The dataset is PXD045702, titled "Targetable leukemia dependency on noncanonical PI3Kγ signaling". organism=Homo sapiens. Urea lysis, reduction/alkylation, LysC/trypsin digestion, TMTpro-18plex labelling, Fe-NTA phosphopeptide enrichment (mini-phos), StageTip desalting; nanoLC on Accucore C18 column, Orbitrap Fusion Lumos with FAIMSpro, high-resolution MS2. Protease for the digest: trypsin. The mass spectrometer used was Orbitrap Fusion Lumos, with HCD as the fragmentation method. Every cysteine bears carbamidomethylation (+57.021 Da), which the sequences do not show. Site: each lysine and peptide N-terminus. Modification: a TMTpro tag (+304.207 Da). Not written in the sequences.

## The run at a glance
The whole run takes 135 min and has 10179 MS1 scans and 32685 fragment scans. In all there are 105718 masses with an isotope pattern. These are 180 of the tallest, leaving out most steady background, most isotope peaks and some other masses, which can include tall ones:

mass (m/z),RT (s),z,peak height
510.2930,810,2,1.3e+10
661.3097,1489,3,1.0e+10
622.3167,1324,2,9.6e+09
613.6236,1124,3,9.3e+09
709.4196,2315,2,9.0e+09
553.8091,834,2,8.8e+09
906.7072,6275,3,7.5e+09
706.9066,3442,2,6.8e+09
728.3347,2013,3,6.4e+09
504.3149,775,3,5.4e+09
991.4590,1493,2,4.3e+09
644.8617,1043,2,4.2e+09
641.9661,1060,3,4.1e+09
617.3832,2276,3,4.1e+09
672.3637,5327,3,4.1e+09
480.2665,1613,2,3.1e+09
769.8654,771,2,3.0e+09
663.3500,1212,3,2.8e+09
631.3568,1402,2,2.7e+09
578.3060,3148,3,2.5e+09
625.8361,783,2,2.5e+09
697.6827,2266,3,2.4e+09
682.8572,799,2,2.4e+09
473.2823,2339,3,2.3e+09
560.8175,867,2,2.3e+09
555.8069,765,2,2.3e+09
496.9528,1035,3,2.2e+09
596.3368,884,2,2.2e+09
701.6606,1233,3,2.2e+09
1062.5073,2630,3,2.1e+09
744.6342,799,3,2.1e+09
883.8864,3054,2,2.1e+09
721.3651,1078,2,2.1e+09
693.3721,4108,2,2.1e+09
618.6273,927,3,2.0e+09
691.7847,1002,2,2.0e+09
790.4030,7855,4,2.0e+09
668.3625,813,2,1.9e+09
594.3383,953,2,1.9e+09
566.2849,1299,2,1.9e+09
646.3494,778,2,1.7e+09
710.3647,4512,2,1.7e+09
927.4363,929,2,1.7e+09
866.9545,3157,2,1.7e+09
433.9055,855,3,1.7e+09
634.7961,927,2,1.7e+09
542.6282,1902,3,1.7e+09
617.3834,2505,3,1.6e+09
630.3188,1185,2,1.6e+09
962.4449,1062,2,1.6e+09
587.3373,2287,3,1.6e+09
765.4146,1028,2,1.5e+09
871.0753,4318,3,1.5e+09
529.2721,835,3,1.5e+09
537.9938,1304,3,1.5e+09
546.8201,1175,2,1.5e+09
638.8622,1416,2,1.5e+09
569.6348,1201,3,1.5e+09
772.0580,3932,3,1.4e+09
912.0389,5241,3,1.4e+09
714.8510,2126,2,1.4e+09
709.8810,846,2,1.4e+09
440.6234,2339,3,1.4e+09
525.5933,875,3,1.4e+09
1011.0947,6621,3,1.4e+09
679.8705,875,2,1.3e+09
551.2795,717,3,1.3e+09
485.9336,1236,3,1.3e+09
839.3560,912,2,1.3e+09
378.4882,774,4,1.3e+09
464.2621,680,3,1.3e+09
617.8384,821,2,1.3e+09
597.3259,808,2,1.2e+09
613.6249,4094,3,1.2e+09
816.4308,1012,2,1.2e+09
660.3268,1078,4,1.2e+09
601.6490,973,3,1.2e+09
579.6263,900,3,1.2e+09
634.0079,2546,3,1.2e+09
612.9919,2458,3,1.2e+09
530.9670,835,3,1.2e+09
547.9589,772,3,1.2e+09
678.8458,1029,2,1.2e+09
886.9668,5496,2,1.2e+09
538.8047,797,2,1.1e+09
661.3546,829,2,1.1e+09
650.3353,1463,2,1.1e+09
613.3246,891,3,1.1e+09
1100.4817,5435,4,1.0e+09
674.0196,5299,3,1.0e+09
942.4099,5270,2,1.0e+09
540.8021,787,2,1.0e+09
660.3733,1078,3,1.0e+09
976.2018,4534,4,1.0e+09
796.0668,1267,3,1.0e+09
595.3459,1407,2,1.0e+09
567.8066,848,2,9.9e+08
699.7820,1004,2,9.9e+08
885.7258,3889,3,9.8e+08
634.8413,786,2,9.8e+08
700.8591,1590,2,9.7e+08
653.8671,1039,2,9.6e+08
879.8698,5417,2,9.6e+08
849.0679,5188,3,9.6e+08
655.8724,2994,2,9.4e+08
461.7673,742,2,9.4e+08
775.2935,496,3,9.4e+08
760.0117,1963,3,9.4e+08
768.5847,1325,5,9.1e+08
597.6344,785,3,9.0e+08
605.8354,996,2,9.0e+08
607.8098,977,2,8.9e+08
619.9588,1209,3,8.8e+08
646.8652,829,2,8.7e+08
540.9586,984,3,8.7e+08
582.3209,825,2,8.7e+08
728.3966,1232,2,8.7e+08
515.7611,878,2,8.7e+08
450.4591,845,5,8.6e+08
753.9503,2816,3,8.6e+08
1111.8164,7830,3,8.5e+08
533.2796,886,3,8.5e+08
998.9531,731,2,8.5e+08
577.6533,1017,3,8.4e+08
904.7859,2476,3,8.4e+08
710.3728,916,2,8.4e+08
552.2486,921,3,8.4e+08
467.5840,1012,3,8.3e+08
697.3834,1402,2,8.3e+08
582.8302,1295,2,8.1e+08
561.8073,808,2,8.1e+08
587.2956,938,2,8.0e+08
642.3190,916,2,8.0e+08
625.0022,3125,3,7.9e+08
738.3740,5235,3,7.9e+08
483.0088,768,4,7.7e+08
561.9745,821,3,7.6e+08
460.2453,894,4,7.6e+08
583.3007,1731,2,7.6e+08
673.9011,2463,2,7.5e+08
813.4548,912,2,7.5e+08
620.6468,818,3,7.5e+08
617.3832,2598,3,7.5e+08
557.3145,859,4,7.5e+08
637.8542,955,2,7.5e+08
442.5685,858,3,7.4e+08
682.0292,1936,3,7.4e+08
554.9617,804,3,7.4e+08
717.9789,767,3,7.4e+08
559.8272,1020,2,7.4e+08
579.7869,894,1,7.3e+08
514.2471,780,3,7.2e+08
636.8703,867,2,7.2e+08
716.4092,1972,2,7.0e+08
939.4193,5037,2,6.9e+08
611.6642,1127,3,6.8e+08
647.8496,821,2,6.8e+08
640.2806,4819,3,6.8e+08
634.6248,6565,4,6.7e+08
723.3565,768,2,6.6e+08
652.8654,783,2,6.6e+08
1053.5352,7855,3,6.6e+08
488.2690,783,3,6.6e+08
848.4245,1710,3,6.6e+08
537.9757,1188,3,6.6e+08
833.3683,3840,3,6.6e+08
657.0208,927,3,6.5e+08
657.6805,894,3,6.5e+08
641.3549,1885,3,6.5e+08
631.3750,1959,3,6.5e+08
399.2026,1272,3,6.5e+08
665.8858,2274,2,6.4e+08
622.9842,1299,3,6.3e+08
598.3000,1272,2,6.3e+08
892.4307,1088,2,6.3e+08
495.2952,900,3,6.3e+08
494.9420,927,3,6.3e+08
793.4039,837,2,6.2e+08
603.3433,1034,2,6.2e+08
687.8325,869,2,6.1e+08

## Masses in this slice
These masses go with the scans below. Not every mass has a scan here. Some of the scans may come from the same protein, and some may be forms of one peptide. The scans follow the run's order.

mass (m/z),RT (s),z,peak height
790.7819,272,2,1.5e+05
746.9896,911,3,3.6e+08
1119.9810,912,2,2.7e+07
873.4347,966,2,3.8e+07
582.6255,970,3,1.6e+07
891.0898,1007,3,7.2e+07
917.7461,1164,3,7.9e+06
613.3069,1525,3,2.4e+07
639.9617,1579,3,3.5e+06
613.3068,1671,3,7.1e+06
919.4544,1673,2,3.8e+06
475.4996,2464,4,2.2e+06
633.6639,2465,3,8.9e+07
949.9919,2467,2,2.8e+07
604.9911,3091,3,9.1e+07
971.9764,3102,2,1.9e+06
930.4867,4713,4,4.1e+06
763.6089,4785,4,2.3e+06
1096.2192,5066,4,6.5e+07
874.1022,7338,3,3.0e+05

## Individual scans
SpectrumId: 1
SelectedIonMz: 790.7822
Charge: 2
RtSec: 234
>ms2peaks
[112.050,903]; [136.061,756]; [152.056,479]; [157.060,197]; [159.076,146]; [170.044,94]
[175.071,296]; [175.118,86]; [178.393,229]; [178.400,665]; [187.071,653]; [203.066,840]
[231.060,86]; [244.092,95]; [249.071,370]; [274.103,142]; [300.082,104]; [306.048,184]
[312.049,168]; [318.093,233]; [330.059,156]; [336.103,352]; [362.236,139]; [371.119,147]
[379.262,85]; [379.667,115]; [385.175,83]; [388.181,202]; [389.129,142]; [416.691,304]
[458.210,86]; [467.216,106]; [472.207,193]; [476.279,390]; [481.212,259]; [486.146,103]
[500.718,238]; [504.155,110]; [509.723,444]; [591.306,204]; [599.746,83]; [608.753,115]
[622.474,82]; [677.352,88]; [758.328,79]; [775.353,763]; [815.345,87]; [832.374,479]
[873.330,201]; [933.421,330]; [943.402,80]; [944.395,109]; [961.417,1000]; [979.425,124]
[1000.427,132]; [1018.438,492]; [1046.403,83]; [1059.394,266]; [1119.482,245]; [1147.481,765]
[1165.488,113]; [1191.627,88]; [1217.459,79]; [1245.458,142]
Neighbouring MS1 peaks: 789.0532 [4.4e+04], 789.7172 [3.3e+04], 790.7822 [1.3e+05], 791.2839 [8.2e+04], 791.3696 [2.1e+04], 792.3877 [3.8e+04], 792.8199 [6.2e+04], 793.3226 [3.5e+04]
Peptide call: GNDS[+79.9663]DGEGESDD, 0.99
Ion assignments:
- 249.071: y2
- 336.103: y3
- 362.236: b1
- 476.279: b2
- 591.306: b3
- 873.330: b5
- 1059.394: b7
- 1245.458: b9
- 231.060: y2-H2O
- 318.093: y3-H2O
- 504.155: y5-H2O
- 775.353: b5-H3PO4
- 832.374: b6-H3PO4
- 961.417: b7-H3PO4
- 1018.438: b8-H3PO4
- 1147.481: b9-H3PO4
- 1217.459: a9
- 244.092: int(GEG)
- 274.103: int(GES)
- 389.129: int(GESD)

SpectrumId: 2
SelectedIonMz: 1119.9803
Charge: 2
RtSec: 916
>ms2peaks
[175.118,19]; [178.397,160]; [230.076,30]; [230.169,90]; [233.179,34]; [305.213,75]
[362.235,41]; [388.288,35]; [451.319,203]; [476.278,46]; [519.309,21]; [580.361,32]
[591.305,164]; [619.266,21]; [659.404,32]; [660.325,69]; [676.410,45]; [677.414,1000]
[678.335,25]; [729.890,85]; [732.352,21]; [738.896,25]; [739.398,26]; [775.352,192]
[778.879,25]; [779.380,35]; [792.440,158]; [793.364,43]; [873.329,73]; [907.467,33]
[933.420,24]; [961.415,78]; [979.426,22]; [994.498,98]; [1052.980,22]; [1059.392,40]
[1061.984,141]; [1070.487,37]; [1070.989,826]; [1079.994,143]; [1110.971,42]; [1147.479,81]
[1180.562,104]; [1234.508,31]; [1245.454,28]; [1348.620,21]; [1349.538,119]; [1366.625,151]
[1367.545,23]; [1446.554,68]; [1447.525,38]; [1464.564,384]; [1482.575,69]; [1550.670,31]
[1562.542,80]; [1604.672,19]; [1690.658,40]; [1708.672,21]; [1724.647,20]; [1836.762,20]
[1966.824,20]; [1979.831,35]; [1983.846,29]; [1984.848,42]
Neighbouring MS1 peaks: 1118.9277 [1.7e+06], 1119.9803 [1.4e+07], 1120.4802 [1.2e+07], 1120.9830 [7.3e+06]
Relative to scan 1, this peptide measures about 658.40 Da heavier. Recurring here: that scan's b1, b2, b3, b5, b7 and b9. Moved by the same mass: scan 1's y2 to 907.467 (y5 here), y3 to 994.498 (y6 here).
Peptide call: GNDS[+79.9663]DGEGESDDPEK, 0.99
Ion assignments:
- 451.319: y1
- 580.361: y2
- 677.414: y3
- 792.440: y4
- 907.467: y5
- 994.498: y6
- 1180.562: y8
- 1366.625: y10
- 362.235: b1
- 476.278: b2
- 591.305: b3
- 873.329: b5
- 1059.392: b7
- 1245.454: b9
- 1447.525: b11
- 1562.542: b12
- 659.404: y3-H2O
- 1348.620: y10-H2O
- 1550.670: y12-H3PO4
- 660.325: b4-H3PO4
- 775.352: b5-H3PO4
- 961.415: b7-H3PO4
- 1147.479: b9-H3PO4
- 1234.508: b10-H3PO4
- 1349.538: b11-H3PO4
- 1464.564: b12-H3PO4
- 1690.658: b14-H3PO4
- 1070.989: precursor-H3PO4(2+)
- 1110.971: precursor-H2O(2+)
- 230.076: int(ND)
- 305.213: whole tag

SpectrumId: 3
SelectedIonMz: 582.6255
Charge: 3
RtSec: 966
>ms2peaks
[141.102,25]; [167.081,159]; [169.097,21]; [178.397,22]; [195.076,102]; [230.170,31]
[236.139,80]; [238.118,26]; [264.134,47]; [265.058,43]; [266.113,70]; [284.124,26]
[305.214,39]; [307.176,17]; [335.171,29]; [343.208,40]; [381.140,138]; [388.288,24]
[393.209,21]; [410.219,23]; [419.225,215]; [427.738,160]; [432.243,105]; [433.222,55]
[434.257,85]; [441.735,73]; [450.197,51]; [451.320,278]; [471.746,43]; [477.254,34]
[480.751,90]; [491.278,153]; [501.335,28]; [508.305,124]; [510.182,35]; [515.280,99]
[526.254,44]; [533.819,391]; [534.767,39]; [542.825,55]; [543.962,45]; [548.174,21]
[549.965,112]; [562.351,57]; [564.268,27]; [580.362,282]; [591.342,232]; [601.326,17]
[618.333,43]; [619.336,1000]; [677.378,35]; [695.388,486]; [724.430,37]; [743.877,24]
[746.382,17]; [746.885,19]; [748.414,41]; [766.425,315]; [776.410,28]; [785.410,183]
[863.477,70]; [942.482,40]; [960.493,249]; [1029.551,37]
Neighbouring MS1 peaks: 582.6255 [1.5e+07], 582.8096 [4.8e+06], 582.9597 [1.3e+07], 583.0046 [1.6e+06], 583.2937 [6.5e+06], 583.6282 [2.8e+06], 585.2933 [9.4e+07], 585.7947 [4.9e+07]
Peptide call: EGQPS[+79.9663]PADEK, 0.99
Ion assignments:
- 451.320: y1
- 580.362: y2
- 695.388: y3
- 766.425: y4
- 863.477: y5
- 432.243: y5(2+)
- 564.268: y7(2+)
- 434.257: b1
- 491.278: b2
- 619.336: b3
- 562.351: y2-H2O
- 677.378: y3-H2O
- 748.414: y4-H2O
- 1029.551: y7-H3PO4
- 515.280: y7-H3PO4(2+)
- 601.326: b3-H2O
- 785.410: b5-H3PO4
- 591.342: a3
- 549.965: precursor-H3PO4(3+)
- 141.102: int(PA-CO)
- 169.097: int(PA)
- 265.058: int(PS[+79.9663])
- 284.124: int(PAD)
- 548.174: int(PS[+79.9663]PAD)
- 305.214: whole tag

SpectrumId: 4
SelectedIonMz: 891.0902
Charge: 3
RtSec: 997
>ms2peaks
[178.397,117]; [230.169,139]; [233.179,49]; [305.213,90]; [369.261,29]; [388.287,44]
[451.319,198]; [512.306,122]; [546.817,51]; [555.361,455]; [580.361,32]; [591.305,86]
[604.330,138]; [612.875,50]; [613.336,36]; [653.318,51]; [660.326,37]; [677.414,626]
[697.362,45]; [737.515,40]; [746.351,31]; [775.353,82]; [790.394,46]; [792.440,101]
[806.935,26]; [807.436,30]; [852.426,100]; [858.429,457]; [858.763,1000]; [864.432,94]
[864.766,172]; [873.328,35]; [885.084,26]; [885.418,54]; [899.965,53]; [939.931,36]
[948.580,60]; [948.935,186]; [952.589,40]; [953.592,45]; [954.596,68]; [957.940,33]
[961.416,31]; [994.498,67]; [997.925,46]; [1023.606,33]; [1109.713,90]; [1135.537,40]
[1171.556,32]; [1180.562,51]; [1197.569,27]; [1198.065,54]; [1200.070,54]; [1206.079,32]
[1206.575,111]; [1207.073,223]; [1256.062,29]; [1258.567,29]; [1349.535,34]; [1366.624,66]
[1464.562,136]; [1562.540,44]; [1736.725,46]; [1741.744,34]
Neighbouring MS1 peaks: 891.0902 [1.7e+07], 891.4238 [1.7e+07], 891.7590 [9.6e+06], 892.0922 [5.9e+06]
Relative to scan 2, this peptide measures about 432.30 Da heavier. Shared peaks include scan 2's b3, b5, b12 and y1. Moved by the same mass: that scan's y3 to 1109.713 (y4 here).
Peptide call: GNDS[+79.9663]DGEGESDDPEKK, 0.90
Ion assignments:
- 451.319: y1
- 1109.713: y4
- 555.361: y4(2+)
- 612.875: y5(2+)
- 806.935: y9(2+)
- 899.965: y11(2+)
- 591.305: b3
- 873.328: b5
- 1562.540: b12
- 660.326: b4-H3PO4
- 775.353: b5-H3PO4
- 961.416: b7-H3PO4
- 1349.535: b11-H3PO4
- 1464.562: b12-H3PO4
- 858.429: precursor-H3PO4(3+)
- 885.084: precursor-H2O(3+)
- 885.418: precursor-NH3(3+)
- 305.213: whole tag
- 807.436: y9(2+) iso1
- 858.763: precursor-H3PO4(3+) iso1

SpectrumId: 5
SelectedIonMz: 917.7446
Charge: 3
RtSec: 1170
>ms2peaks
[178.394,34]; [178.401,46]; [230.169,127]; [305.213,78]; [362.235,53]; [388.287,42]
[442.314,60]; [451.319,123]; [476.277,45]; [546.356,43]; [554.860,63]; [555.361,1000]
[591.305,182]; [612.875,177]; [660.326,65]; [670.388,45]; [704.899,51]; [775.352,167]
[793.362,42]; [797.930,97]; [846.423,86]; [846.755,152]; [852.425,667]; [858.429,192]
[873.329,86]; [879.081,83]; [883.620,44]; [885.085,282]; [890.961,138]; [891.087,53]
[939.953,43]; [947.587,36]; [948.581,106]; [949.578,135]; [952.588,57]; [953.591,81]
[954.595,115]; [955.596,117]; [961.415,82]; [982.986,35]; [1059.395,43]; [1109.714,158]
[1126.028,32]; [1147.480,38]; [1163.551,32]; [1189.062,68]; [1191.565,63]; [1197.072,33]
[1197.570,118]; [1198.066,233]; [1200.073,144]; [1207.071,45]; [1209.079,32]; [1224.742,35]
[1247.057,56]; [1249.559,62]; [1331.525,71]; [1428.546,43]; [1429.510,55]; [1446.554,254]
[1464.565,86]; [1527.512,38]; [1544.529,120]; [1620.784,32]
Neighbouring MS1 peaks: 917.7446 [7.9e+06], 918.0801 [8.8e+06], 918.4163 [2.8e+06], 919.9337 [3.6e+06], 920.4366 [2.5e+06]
Relative to scan 4, the neutral mass is about 79.96 Da heavier. Shared peaks include scan 4's b3, b5, y1, y4, y4(2+) and y5(2+). Shifted by that mass, divided by the ion's charge: scan 4's y11(2+) to 939.953.
Peptide call: GNDS[+79.9663]DGEGES[+79.9663]DDPEKK, 0.99
Ion assignments:
- 451.319: y1
- 883.620: y2
- 442.314: y2(2+)
- 1109.714: y4
- 555.361: y4(2+)
- 1224.742: y5
- 612.875: y5(2+)
- 670.388: y6(2+)
- 939.953: y11(2+)
- 362.235: b1
- 476.277: b2
- 591.305: b3
- 873.329: b5
- 1059.395: b7
- 546.356: y4-H2O(2+)
- 704.899: y7-H3PO4(2+)
- 797.930: y9-H3PO4(2+)
- 890.961: y11-H3PO4(2+)
- 660.326: b4-H3PO4
- 775.352: b5-H3PO4
- 961.415: b7-H3PO4
- 1147.480: b9-H3PO4
- 1429.510: b11-H3PO4
- 1544.529: b12-H3PO4
- 885.085: precursor-H3PO4(3+)
- 305.213: whole tag

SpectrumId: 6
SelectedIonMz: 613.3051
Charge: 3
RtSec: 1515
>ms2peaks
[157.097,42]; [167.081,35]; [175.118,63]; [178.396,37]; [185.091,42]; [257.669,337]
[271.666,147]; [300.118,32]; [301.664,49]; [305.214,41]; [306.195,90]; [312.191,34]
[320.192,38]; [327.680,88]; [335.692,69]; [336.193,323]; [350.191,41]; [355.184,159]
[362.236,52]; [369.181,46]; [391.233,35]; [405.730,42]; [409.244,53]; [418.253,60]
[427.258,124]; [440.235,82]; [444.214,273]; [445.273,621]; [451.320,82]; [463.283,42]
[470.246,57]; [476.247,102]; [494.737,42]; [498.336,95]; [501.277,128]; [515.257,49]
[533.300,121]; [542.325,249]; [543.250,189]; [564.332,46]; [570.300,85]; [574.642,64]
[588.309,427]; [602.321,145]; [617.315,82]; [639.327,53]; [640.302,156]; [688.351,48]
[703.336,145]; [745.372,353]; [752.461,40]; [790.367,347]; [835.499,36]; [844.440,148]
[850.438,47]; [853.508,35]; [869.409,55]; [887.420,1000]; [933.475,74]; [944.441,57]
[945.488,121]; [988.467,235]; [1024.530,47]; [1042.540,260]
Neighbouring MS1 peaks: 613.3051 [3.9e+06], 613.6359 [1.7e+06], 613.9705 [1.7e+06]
Peptide call: GT[+79.9663]PPLTPSDSPQTR, 0.99
Ion assignments:
- 175.118: y1
- 501.277: y4
- 588.309: y5
- 703.336: y6
- 790.367: y7
- 887.420: y8
- 444.214: y8(2+)
- 988.467: y9
- 494.737: y9(2+)
- 362.236: b1
- 543.250: b2
- 640.302: b3
- 850.438: b5
- 570.300: y5-H2O
- 869.409: y8-H2O
- 639.327: y12-H2O(2+)
- 445.273: b2-H3PO4
- 542.325: b3-H3PO4
- 752.461: b5-H3PO4
- 853.508: b6-H3PO4
- 933.475: b6-H2O
- 515.257: a2
- 157.097: int(PS-CO)
- 167.081: int(PS-H2O)
- 185.091: int(PS)
- 300.118: int(PSD)
- 312.191: int(PLT)
- 409.244: int(PPLT)
- 305.214: whole tag

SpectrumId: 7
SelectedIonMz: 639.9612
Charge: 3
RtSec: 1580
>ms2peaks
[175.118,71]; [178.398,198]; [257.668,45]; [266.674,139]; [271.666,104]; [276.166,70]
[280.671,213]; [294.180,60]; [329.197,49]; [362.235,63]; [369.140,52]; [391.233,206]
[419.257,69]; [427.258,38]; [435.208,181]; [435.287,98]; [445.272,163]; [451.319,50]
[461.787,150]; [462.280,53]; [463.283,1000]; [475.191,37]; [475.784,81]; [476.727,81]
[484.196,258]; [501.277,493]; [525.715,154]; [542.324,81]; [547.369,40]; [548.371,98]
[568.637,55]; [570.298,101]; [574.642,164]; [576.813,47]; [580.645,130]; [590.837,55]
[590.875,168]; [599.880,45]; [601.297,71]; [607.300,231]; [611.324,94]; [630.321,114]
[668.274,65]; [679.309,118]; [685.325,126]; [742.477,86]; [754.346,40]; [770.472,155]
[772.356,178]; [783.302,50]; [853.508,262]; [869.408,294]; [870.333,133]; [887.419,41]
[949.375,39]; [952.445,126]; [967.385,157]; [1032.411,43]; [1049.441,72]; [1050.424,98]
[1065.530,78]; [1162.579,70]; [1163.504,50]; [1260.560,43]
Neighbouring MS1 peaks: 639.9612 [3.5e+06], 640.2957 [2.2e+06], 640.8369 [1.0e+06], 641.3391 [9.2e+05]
Against scan 6, this peptide measures about 79.97 Da heavier. The peaks in common include that scan's b1, y1 and y4. Moved by the same mass, divided by the ion's charge: that scan's y5 to 668.274, y6 to 783.302, y7 to 870.333, y8 to 967.385, y8(2+) to 484.196.
Peptide call: GTPPLT[+79.9663]PSDS[+79.9663]PQTR, 0.99
Ion assignments:
- 175.118: y1
- 276.166: y2
- 501.277: y4
- 668.274: y5
- 783.302: y6
- 870.333: y7
- 967.385: y8
- 484.196: y8(2+)
- 362.235: b1
- 463.283: b2
- 770.472: b5
- 570.298: y5-H3PO4
- 685.325: y6-H3PO4
- 772.356: y7-H3PO4
- 869.408: y8-H3PO4
- 949.375: y8-H2O
- 435.208: y8-H3PO4(2+)
- 475.191: y8-H2O(2+)
- 1050.424: y9-H3PO4
- 525.715: y9-H3PO4(2+)
- 1163.504: y10-H3PO4
- 1260.560: y11-H3PO4
- 679.309: y12-H3PO4(2+)
- 445.272: b2-H2O
- 542.324: b3-H2O
- 853.508: b6-H3PO4
- 435.287: a2
- 742.477: a5
- 607.300: precursor-H3PO4(3+)

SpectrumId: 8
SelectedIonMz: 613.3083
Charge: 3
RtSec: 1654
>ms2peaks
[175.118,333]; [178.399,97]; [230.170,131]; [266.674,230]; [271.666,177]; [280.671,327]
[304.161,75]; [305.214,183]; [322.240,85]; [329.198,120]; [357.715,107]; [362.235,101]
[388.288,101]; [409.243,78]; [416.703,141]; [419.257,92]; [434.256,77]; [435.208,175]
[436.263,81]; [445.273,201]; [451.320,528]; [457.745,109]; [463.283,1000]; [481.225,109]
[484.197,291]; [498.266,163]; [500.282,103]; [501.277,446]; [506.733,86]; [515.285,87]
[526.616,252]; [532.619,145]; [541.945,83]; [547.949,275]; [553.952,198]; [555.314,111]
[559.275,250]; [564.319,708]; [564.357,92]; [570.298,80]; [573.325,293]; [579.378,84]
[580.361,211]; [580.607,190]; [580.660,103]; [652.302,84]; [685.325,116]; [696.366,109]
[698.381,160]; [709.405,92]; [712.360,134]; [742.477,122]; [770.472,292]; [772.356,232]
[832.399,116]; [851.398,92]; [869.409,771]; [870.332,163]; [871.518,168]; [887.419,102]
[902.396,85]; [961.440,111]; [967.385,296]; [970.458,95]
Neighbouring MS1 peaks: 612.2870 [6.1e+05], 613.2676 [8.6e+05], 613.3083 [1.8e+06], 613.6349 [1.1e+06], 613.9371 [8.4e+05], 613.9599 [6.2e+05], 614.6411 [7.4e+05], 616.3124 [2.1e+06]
The same precursor as scan 6, but 2 min later. A modification may sit on another residue here, which would move the fragments between the two sites. The peaks in common include scan 6's b1, y1 and y4.
Peptide call: GTPPLTPSDS[+79.9663]PQTR, 0.98
Ion assignments:
- 175.118: y1
- 501.277: y4
- 870.332: y7
- 967.385: y8
- 484.197: y8(2+)
- 362.235: b1
- 463.283: b2
- 770.472: b5
- 871.518: b6
- 570.298: y5-H3PO4
- 685.325: y6-H3PO4
- 772.356: y7-H3PO4
- 869.409: y8-H3PO4
- 435.208: y8-H3PO4(2+)
- 970.458: y9-H3PO4
- 445.273: b2-H2O
- 742.477: a5
- 409.243: int(TPPL)
- 305.214: whole tag

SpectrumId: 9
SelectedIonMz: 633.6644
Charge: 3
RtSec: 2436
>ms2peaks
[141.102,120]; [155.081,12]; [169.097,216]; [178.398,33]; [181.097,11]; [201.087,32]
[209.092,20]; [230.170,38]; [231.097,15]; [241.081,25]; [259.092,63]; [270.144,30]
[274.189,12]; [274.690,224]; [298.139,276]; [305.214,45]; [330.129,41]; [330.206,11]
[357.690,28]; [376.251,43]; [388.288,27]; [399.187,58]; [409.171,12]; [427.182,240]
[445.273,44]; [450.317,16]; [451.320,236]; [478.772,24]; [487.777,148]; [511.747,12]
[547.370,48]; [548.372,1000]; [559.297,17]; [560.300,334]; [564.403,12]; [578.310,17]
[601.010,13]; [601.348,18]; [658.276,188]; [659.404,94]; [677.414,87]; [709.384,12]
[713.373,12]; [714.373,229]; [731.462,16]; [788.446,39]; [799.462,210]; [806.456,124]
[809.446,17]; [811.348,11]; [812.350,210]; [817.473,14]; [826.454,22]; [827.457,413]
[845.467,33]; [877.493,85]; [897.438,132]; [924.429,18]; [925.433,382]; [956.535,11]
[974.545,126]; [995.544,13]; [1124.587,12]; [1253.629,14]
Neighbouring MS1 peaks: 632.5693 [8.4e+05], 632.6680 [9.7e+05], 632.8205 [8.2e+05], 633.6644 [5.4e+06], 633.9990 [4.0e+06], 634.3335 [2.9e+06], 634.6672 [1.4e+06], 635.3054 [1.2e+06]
Peptide call: AS[+79.9663]DPGLPAEEPK, 0.99
Ion assignments:
- 451.320: y1
- 548.372: y2
- 274.690: y2(2+)
- 677.414: y3
- 806.456: y4
- 877.493: y5
- 974.545: y6
- 487.777: y6(2+)
- 376.251: b1
- 658.276: b3
- 812.350: b5
- 925.433: b6
- 659.404: y3-H2O
- 330.206: y3-H2O(2+)
- 788.446: y4-H2O
- 956.535: y6-H2O
- 478.772: y6-H2O(2+)
- 713.373: y11-H3PO4(2+)
- 445.273: b2-H3PO4
- 560.300: b3-H3PO4
- 714.373: b5-H3PO4
- 827.457: b6-H3PO4
- 995.544: b8-H3PO4
- 1124.587: b9-H3PO4
- 1253.629: b10-H3PO4
- 897.438: a6
- 141.102: int(PA-CO)
- 155.081: int(PG)
- 169.097: int(PA)
- 201.087: int(AE)
- 231.097: int(EE-CO)
- 241.081: int(EE-H2O)
- 259.092: int(EE)
- 298.139: int(PAE)
- 330.129: int(AEE)
- 427.182: int(PAEE)
- 305.214: whole tag

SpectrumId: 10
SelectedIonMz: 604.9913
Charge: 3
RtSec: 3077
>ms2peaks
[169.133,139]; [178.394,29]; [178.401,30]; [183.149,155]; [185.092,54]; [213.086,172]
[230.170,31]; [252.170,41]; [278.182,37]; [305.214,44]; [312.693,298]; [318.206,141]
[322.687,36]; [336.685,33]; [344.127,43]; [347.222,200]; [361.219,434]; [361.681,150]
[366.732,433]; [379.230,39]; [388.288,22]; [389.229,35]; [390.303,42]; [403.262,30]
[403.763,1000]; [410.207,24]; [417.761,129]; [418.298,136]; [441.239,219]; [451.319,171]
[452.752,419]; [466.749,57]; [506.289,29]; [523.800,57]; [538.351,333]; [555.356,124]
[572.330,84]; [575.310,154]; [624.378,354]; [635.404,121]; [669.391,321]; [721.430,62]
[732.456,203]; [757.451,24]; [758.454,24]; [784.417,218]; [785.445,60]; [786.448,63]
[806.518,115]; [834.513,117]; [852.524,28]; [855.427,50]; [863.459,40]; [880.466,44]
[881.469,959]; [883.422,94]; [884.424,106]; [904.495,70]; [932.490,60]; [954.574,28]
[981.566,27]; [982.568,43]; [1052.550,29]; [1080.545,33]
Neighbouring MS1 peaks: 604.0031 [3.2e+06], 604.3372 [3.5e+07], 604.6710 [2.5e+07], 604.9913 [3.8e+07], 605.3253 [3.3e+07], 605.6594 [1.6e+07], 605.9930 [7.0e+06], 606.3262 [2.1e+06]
Peptide call: IHS[+79.9663]PIPDMSK, 0.99
Ion assignments:
- 451.319: y1
- 538.351: y2
- 669.391: y3
- 784.417: y4
- 881.469: y5
- 441.239: y5(2+)
- 418.298: b1
- 555.356: b2
- 278.182: b2(2+)
- 361.681: b3(2+)
- 410.207: b4(2+)
- 932.490: b5
- 466.749: b5(2+)
- 863.459: y5-H2O
- 624.378: b3-H3PO4
- 312.693: b3-H3PO4(2+)
- 721.430: b4-H3PO4
- 361.219: b4-H3PO4(2+)
- 834.513: b5-H3PO4
- 417.761: b5-H3PO4(2+)
- 523.800: b7-H3PO4(2+)
- 390.303: a1
- 904.495: a5
- 572.330: precursor-H3PO4(3+)
- 185.092: int(PD-CO)
- 213.086: int(PD)
- 344.127: int(PDM)
- 305.214: whole tag

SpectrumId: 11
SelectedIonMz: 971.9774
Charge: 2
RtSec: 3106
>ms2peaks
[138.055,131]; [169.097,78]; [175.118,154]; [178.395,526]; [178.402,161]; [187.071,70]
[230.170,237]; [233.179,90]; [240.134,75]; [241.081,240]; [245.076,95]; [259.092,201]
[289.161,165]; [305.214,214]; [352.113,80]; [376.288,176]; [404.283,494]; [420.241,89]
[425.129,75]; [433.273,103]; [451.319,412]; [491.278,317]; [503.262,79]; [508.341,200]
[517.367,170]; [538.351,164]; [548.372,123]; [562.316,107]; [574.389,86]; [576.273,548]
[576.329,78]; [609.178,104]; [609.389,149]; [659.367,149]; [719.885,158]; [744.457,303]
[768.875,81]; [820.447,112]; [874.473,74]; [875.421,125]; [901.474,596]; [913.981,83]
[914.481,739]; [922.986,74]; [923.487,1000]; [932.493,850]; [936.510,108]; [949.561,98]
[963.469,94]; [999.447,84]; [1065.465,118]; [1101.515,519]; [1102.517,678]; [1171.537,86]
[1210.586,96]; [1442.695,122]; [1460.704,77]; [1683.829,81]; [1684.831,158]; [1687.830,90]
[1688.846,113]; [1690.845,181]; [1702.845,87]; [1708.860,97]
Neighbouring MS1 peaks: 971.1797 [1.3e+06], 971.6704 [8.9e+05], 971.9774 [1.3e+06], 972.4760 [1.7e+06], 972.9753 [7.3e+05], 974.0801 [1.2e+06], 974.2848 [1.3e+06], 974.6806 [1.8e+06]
Peptide call: VLGTS[+79.9663]PEAIDSAENR, 0.85; or VLGT[+79.9663]SPEAIDSAENR, 0.15
Ion assignments (first sequence):
- 175.118: y1
- 289.161: y2
- 576.273: y5
- 875.421: y8
- 1101.515: y10
- 404.283: b1
- 517.367: b2
- 574.389: b3
- 744.457: b5-H3PO4
- 376.288: a1
- 922.986: precursor-H3PO4(2+)
- 963.469: precursor-NH3(2+)
- 305.214: whole tag
- 1102.517: y10 iso1

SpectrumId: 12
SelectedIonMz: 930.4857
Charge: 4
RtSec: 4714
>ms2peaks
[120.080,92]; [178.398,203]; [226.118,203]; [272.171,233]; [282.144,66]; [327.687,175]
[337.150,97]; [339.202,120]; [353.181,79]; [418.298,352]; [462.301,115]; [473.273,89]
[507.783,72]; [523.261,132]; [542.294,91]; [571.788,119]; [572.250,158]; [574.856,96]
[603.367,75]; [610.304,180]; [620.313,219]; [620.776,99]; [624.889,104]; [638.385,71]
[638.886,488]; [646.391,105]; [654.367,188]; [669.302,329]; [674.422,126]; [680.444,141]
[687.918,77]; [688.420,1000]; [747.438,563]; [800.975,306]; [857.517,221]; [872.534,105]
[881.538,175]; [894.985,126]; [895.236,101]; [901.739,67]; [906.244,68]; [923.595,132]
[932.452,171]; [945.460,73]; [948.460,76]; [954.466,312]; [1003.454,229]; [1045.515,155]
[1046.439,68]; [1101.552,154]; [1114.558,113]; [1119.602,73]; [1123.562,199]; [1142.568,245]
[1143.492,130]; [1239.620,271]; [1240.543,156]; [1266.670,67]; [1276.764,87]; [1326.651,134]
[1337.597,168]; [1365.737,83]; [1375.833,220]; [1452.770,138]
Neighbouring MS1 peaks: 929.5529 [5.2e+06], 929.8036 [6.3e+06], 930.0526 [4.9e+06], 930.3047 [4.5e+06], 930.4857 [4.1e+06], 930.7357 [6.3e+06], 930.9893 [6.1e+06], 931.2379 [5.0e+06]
Peptide call: KWPQGAVPQLPPSAPATSEMTTT[+79.9663]PERPR, 0.45; or KWPQGAVPQLPPS[+79.9663]APATSEMTTTPERPR, 0.10; or KWPQGAVPQLPPSAPATS[+79.9663]EMTTTPERPR, 0.10; or KWPQGAVPQLPPSAPATSEMTT[+79.9663]TPERPR, 0.05
Ion assignments (first sequence):
- 272.171: y2
- 654.367: y5
- 327.687: y5(2+)
- 1003.454: y18(2+)
- 669.302: y18(3+)
- 923.595: b2
- 462.301: b2(2+)
- 574.856: b4(2+)
- 603.367: b5(2+)
- 1276.764: b6
- 638.886: b6(2+)
- 1375.833: b7
- 688.420: b7(2+)
- 800.975: b9(2+)
- 857.517: b10(2+)
- 954.466: y18-H3PO4(2+)
- 1123.562: y21-H3PO4(2+)
- 226.118: int(PQ)
- 282.144: int(PPS)
- 339.202: int(PQL)
- 353.181: int(PPSA)

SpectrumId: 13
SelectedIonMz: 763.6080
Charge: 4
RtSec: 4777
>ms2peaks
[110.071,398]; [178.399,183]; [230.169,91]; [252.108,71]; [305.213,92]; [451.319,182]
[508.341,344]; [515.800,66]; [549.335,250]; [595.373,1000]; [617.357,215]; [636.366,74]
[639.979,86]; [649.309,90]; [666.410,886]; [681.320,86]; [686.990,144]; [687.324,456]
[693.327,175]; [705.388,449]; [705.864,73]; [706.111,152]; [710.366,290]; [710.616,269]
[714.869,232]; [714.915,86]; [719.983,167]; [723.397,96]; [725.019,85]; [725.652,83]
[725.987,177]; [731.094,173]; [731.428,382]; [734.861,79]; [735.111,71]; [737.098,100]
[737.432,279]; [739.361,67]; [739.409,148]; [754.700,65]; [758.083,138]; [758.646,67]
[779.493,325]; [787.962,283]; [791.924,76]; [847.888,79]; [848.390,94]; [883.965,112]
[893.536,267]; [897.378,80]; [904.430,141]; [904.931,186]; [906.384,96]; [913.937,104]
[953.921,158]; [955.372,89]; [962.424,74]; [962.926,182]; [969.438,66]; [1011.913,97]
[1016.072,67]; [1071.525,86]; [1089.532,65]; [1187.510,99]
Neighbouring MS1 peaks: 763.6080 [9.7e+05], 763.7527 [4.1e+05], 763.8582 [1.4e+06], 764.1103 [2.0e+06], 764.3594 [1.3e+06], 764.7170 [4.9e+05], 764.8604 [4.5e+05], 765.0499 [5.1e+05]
Peptide call: unknown

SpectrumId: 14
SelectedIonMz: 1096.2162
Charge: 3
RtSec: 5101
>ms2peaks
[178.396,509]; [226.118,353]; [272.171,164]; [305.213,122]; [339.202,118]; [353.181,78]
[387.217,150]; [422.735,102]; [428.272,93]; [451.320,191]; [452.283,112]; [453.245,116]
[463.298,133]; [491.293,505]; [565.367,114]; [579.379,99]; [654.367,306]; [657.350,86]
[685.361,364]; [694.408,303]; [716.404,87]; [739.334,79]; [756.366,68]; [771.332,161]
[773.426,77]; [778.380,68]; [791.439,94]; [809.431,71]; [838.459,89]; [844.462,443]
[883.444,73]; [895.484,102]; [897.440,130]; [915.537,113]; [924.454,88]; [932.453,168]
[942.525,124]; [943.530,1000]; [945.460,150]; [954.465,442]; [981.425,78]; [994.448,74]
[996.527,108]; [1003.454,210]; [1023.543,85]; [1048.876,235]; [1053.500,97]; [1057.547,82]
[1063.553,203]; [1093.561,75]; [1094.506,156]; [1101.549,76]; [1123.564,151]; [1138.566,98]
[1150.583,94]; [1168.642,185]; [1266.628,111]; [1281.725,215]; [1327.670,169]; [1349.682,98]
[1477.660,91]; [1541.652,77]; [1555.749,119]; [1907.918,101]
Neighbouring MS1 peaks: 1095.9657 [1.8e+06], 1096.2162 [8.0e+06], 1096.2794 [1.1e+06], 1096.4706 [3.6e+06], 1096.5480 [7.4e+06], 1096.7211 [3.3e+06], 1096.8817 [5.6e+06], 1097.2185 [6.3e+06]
Peptide call: WPQGAVPQLPPSAPATSEMTTT[+79.9663]PERPR, 0.55; or WPQGAVPQLPPSAPATSEMTT[+79.9663]TPERPR, 0.15; or WPQGAVPQLPPSAPATS[+79.9663]EMTTTPERPR, 0.10; or WPQGAVPQLPPSAPATSEMT[+79.9663]TTPERPR, 0.05
Ion assignments (first sequence):
- 272.171: y2
- 428.272: y3
- 654.367: y5
- 1003.454: y18(2+)
- 491.293: b1
- 716.404: b3
- 773.426: b4
- 844.462: b5
- 943.530: b6
- 1168.642: b8
- 1281.725: b9
- 838.459: y7-H3PO4
- 1555.749: y14-H3PO4
- 778.380: y14-H3PO4(2+)
- 1907.918: y18-H3PO4
- 954.465: y18-H3PO4(2+)
- 994.448: y18-H2O(2+)
- 1123.564: y21-H3PO4(2+)
- 1349.682: y26-H3PO4(2+)
- 463.298: a1
- 915.537: a6
- 1063.553: precursor-H3PO4(3+)
- 226.118: int(PQ)
- 339.202: int(PQL)
- 353.181: int(PPSA)
- 453.245: int(PQGAV)
- 305.213: whole tag

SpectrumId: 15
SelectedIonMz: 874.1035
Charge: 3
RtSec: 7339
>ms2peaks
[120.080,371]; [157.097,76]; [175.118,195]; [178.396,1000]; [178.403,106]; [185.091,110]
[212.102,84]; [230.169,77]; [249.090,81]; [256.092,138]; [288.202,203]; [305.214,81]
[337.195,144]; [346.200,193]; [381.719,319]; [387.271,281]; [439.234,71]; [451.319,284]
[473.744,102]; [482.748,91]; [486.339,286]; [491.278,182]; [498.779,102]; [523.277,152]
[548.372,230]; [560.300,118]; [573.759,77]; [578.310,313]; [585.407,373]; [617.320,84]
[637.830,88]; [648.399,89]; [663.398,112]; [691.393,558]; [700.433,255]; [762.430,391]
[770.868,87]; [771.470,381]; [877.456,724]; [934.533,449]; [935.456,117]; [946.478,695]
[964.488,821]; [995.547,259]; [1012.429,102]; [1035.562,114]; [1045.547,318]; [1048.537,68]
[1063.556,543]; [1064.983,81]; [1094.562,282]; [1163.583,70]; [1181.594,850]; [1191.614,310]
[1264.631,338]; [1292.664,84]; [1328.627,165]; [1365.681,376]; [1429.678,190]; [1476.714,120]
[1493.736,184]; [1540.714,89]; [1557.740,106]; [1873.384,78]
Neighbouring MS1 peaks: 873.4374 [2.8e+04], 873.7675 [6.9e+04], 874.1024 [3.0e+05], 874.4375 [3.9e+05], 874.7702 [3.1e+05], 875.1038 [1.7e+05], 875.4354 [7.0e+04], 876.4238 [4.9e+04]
Peptide call: GESLADSVQTM[+15.9949]SCYADVVVLR, 0.99
Ion assignments:
- 175.118: y1
- 288.202: y2
- 387.271: y3
- 486.339: y4
- 585.407: y5
- 700.433: y6
- 771.470: y7
- 934.533: y8
- 1094.562: y9
- 1181.594: y10
- 1328.627: y11
- 1429.678: y12
- 1557.740: y13
- 491.278: b2
- 578.310: b3
- 691.393: b4
- 762.430: b5
- 877.456: b6
- 964.488: b7
- 1063.556: b8
- 1191.614: b9
- 1292.664: b10
- 1163.583: y10-H2O
- 1264.631: y11-CH4SO
- 1365.681: y12-CH4SO
- 1493.736: y13-CH4SO
- 1540.714: y13-NH3
- 560.300: b3-H2O
- 946.478: b7-H2O
- 1045.547: b8-H2O
- 663.398: a4
- 1035.562: a8
- 249.090: int(TM[+15.9949])
- 305.214: whole tag

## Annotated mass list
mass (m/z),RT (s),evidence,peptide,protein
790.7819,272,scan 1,GNDS[+79.9663]DGEGESDD,VPS4B
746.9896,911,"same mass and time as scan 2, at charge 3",GNDS[+79.9663]DGEGESDDPEK,VPS4B
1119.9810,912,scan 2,GNDS[+79.9663]DGEGESDDPEK,VPS4B
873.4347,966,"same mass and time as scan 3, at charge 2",EGQPS[+79.9663]PADEK,VPS4B
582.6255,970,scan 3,EGQPS[+79.9663]PADEK,VPS4B
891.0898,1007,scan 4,GNDS[+79.9663]DGEGESDDPEKK,VPS4B
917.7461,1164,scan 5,GNDS[+79.9663]DGEGES[+79.9663]DDPEKK,VPS4B
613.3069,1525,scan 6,GT[+79.9663]PPLTPSDSPQTR,ZCCHC8
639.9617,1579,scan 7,GTPPLT[+79.9663]PSDS[+79.9663]PQTR,ZCCHC8
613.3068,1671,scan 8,GTPPLTPSDS[+79.9663]PQTR,ZCCHC8
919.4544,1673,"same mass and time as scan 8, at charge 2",GTPPLTPSDS[+79.9663]PQTR,ZCCHC8
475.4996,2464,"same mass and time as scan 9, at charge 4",AS[+79.9663]DPGLPAEEPK,CAD
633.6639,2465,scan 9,AS[+79.9663]DPGLPAEEPK,CAD
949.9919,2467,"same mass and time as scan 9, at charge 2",AS[+79.9663]DPGLPAEEPK,CAD
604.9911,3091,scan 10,IHS[+79.9663]PIPDMSK,ZCCHC8
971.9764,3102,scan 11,VLGTS[+79.9663]PEAIDSAENR (site uncertain),CAD
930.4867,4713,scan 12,KWPQGAVPQLPPSAPATSEMTTT[+79.9663]PERPR (only a guess),"CAD, if the peptide is right"
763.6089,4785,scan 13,unlabelled,-
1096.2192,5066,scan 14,WPQGAVPQLPPSAPATSEMTTT[+79.9663]PERPR (site uncertain),CAD
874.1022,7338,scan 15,GESLADSVQTM[+15.9949]SCYADVVVLR,CAD

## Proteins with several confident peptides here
- Scans 1, 2, 3, 4 and 5: 4 peptides of Vacuolar protein sorting-associated protein 4B (VPS4B, O75351). These scans cover residues 89-114 of its 444 residues.
- Scans 6, 7, 8 and 10: 2 peptides of Zinc finger CCHC domain-containing protein 8 (ZCCHC8, Q6NZY4). These scans cover residues 491-504 and 656-665 of its 707 residues.
- Scans 9, 11, 14 and 15: 4 peptides of Multifunctional protein CAD (CAD, P27708). These scans cover residues 1034-1048, 1812-1838, 1858-1869 and 2004-2024 of its 2225 residues. Scan 12 may belong here too.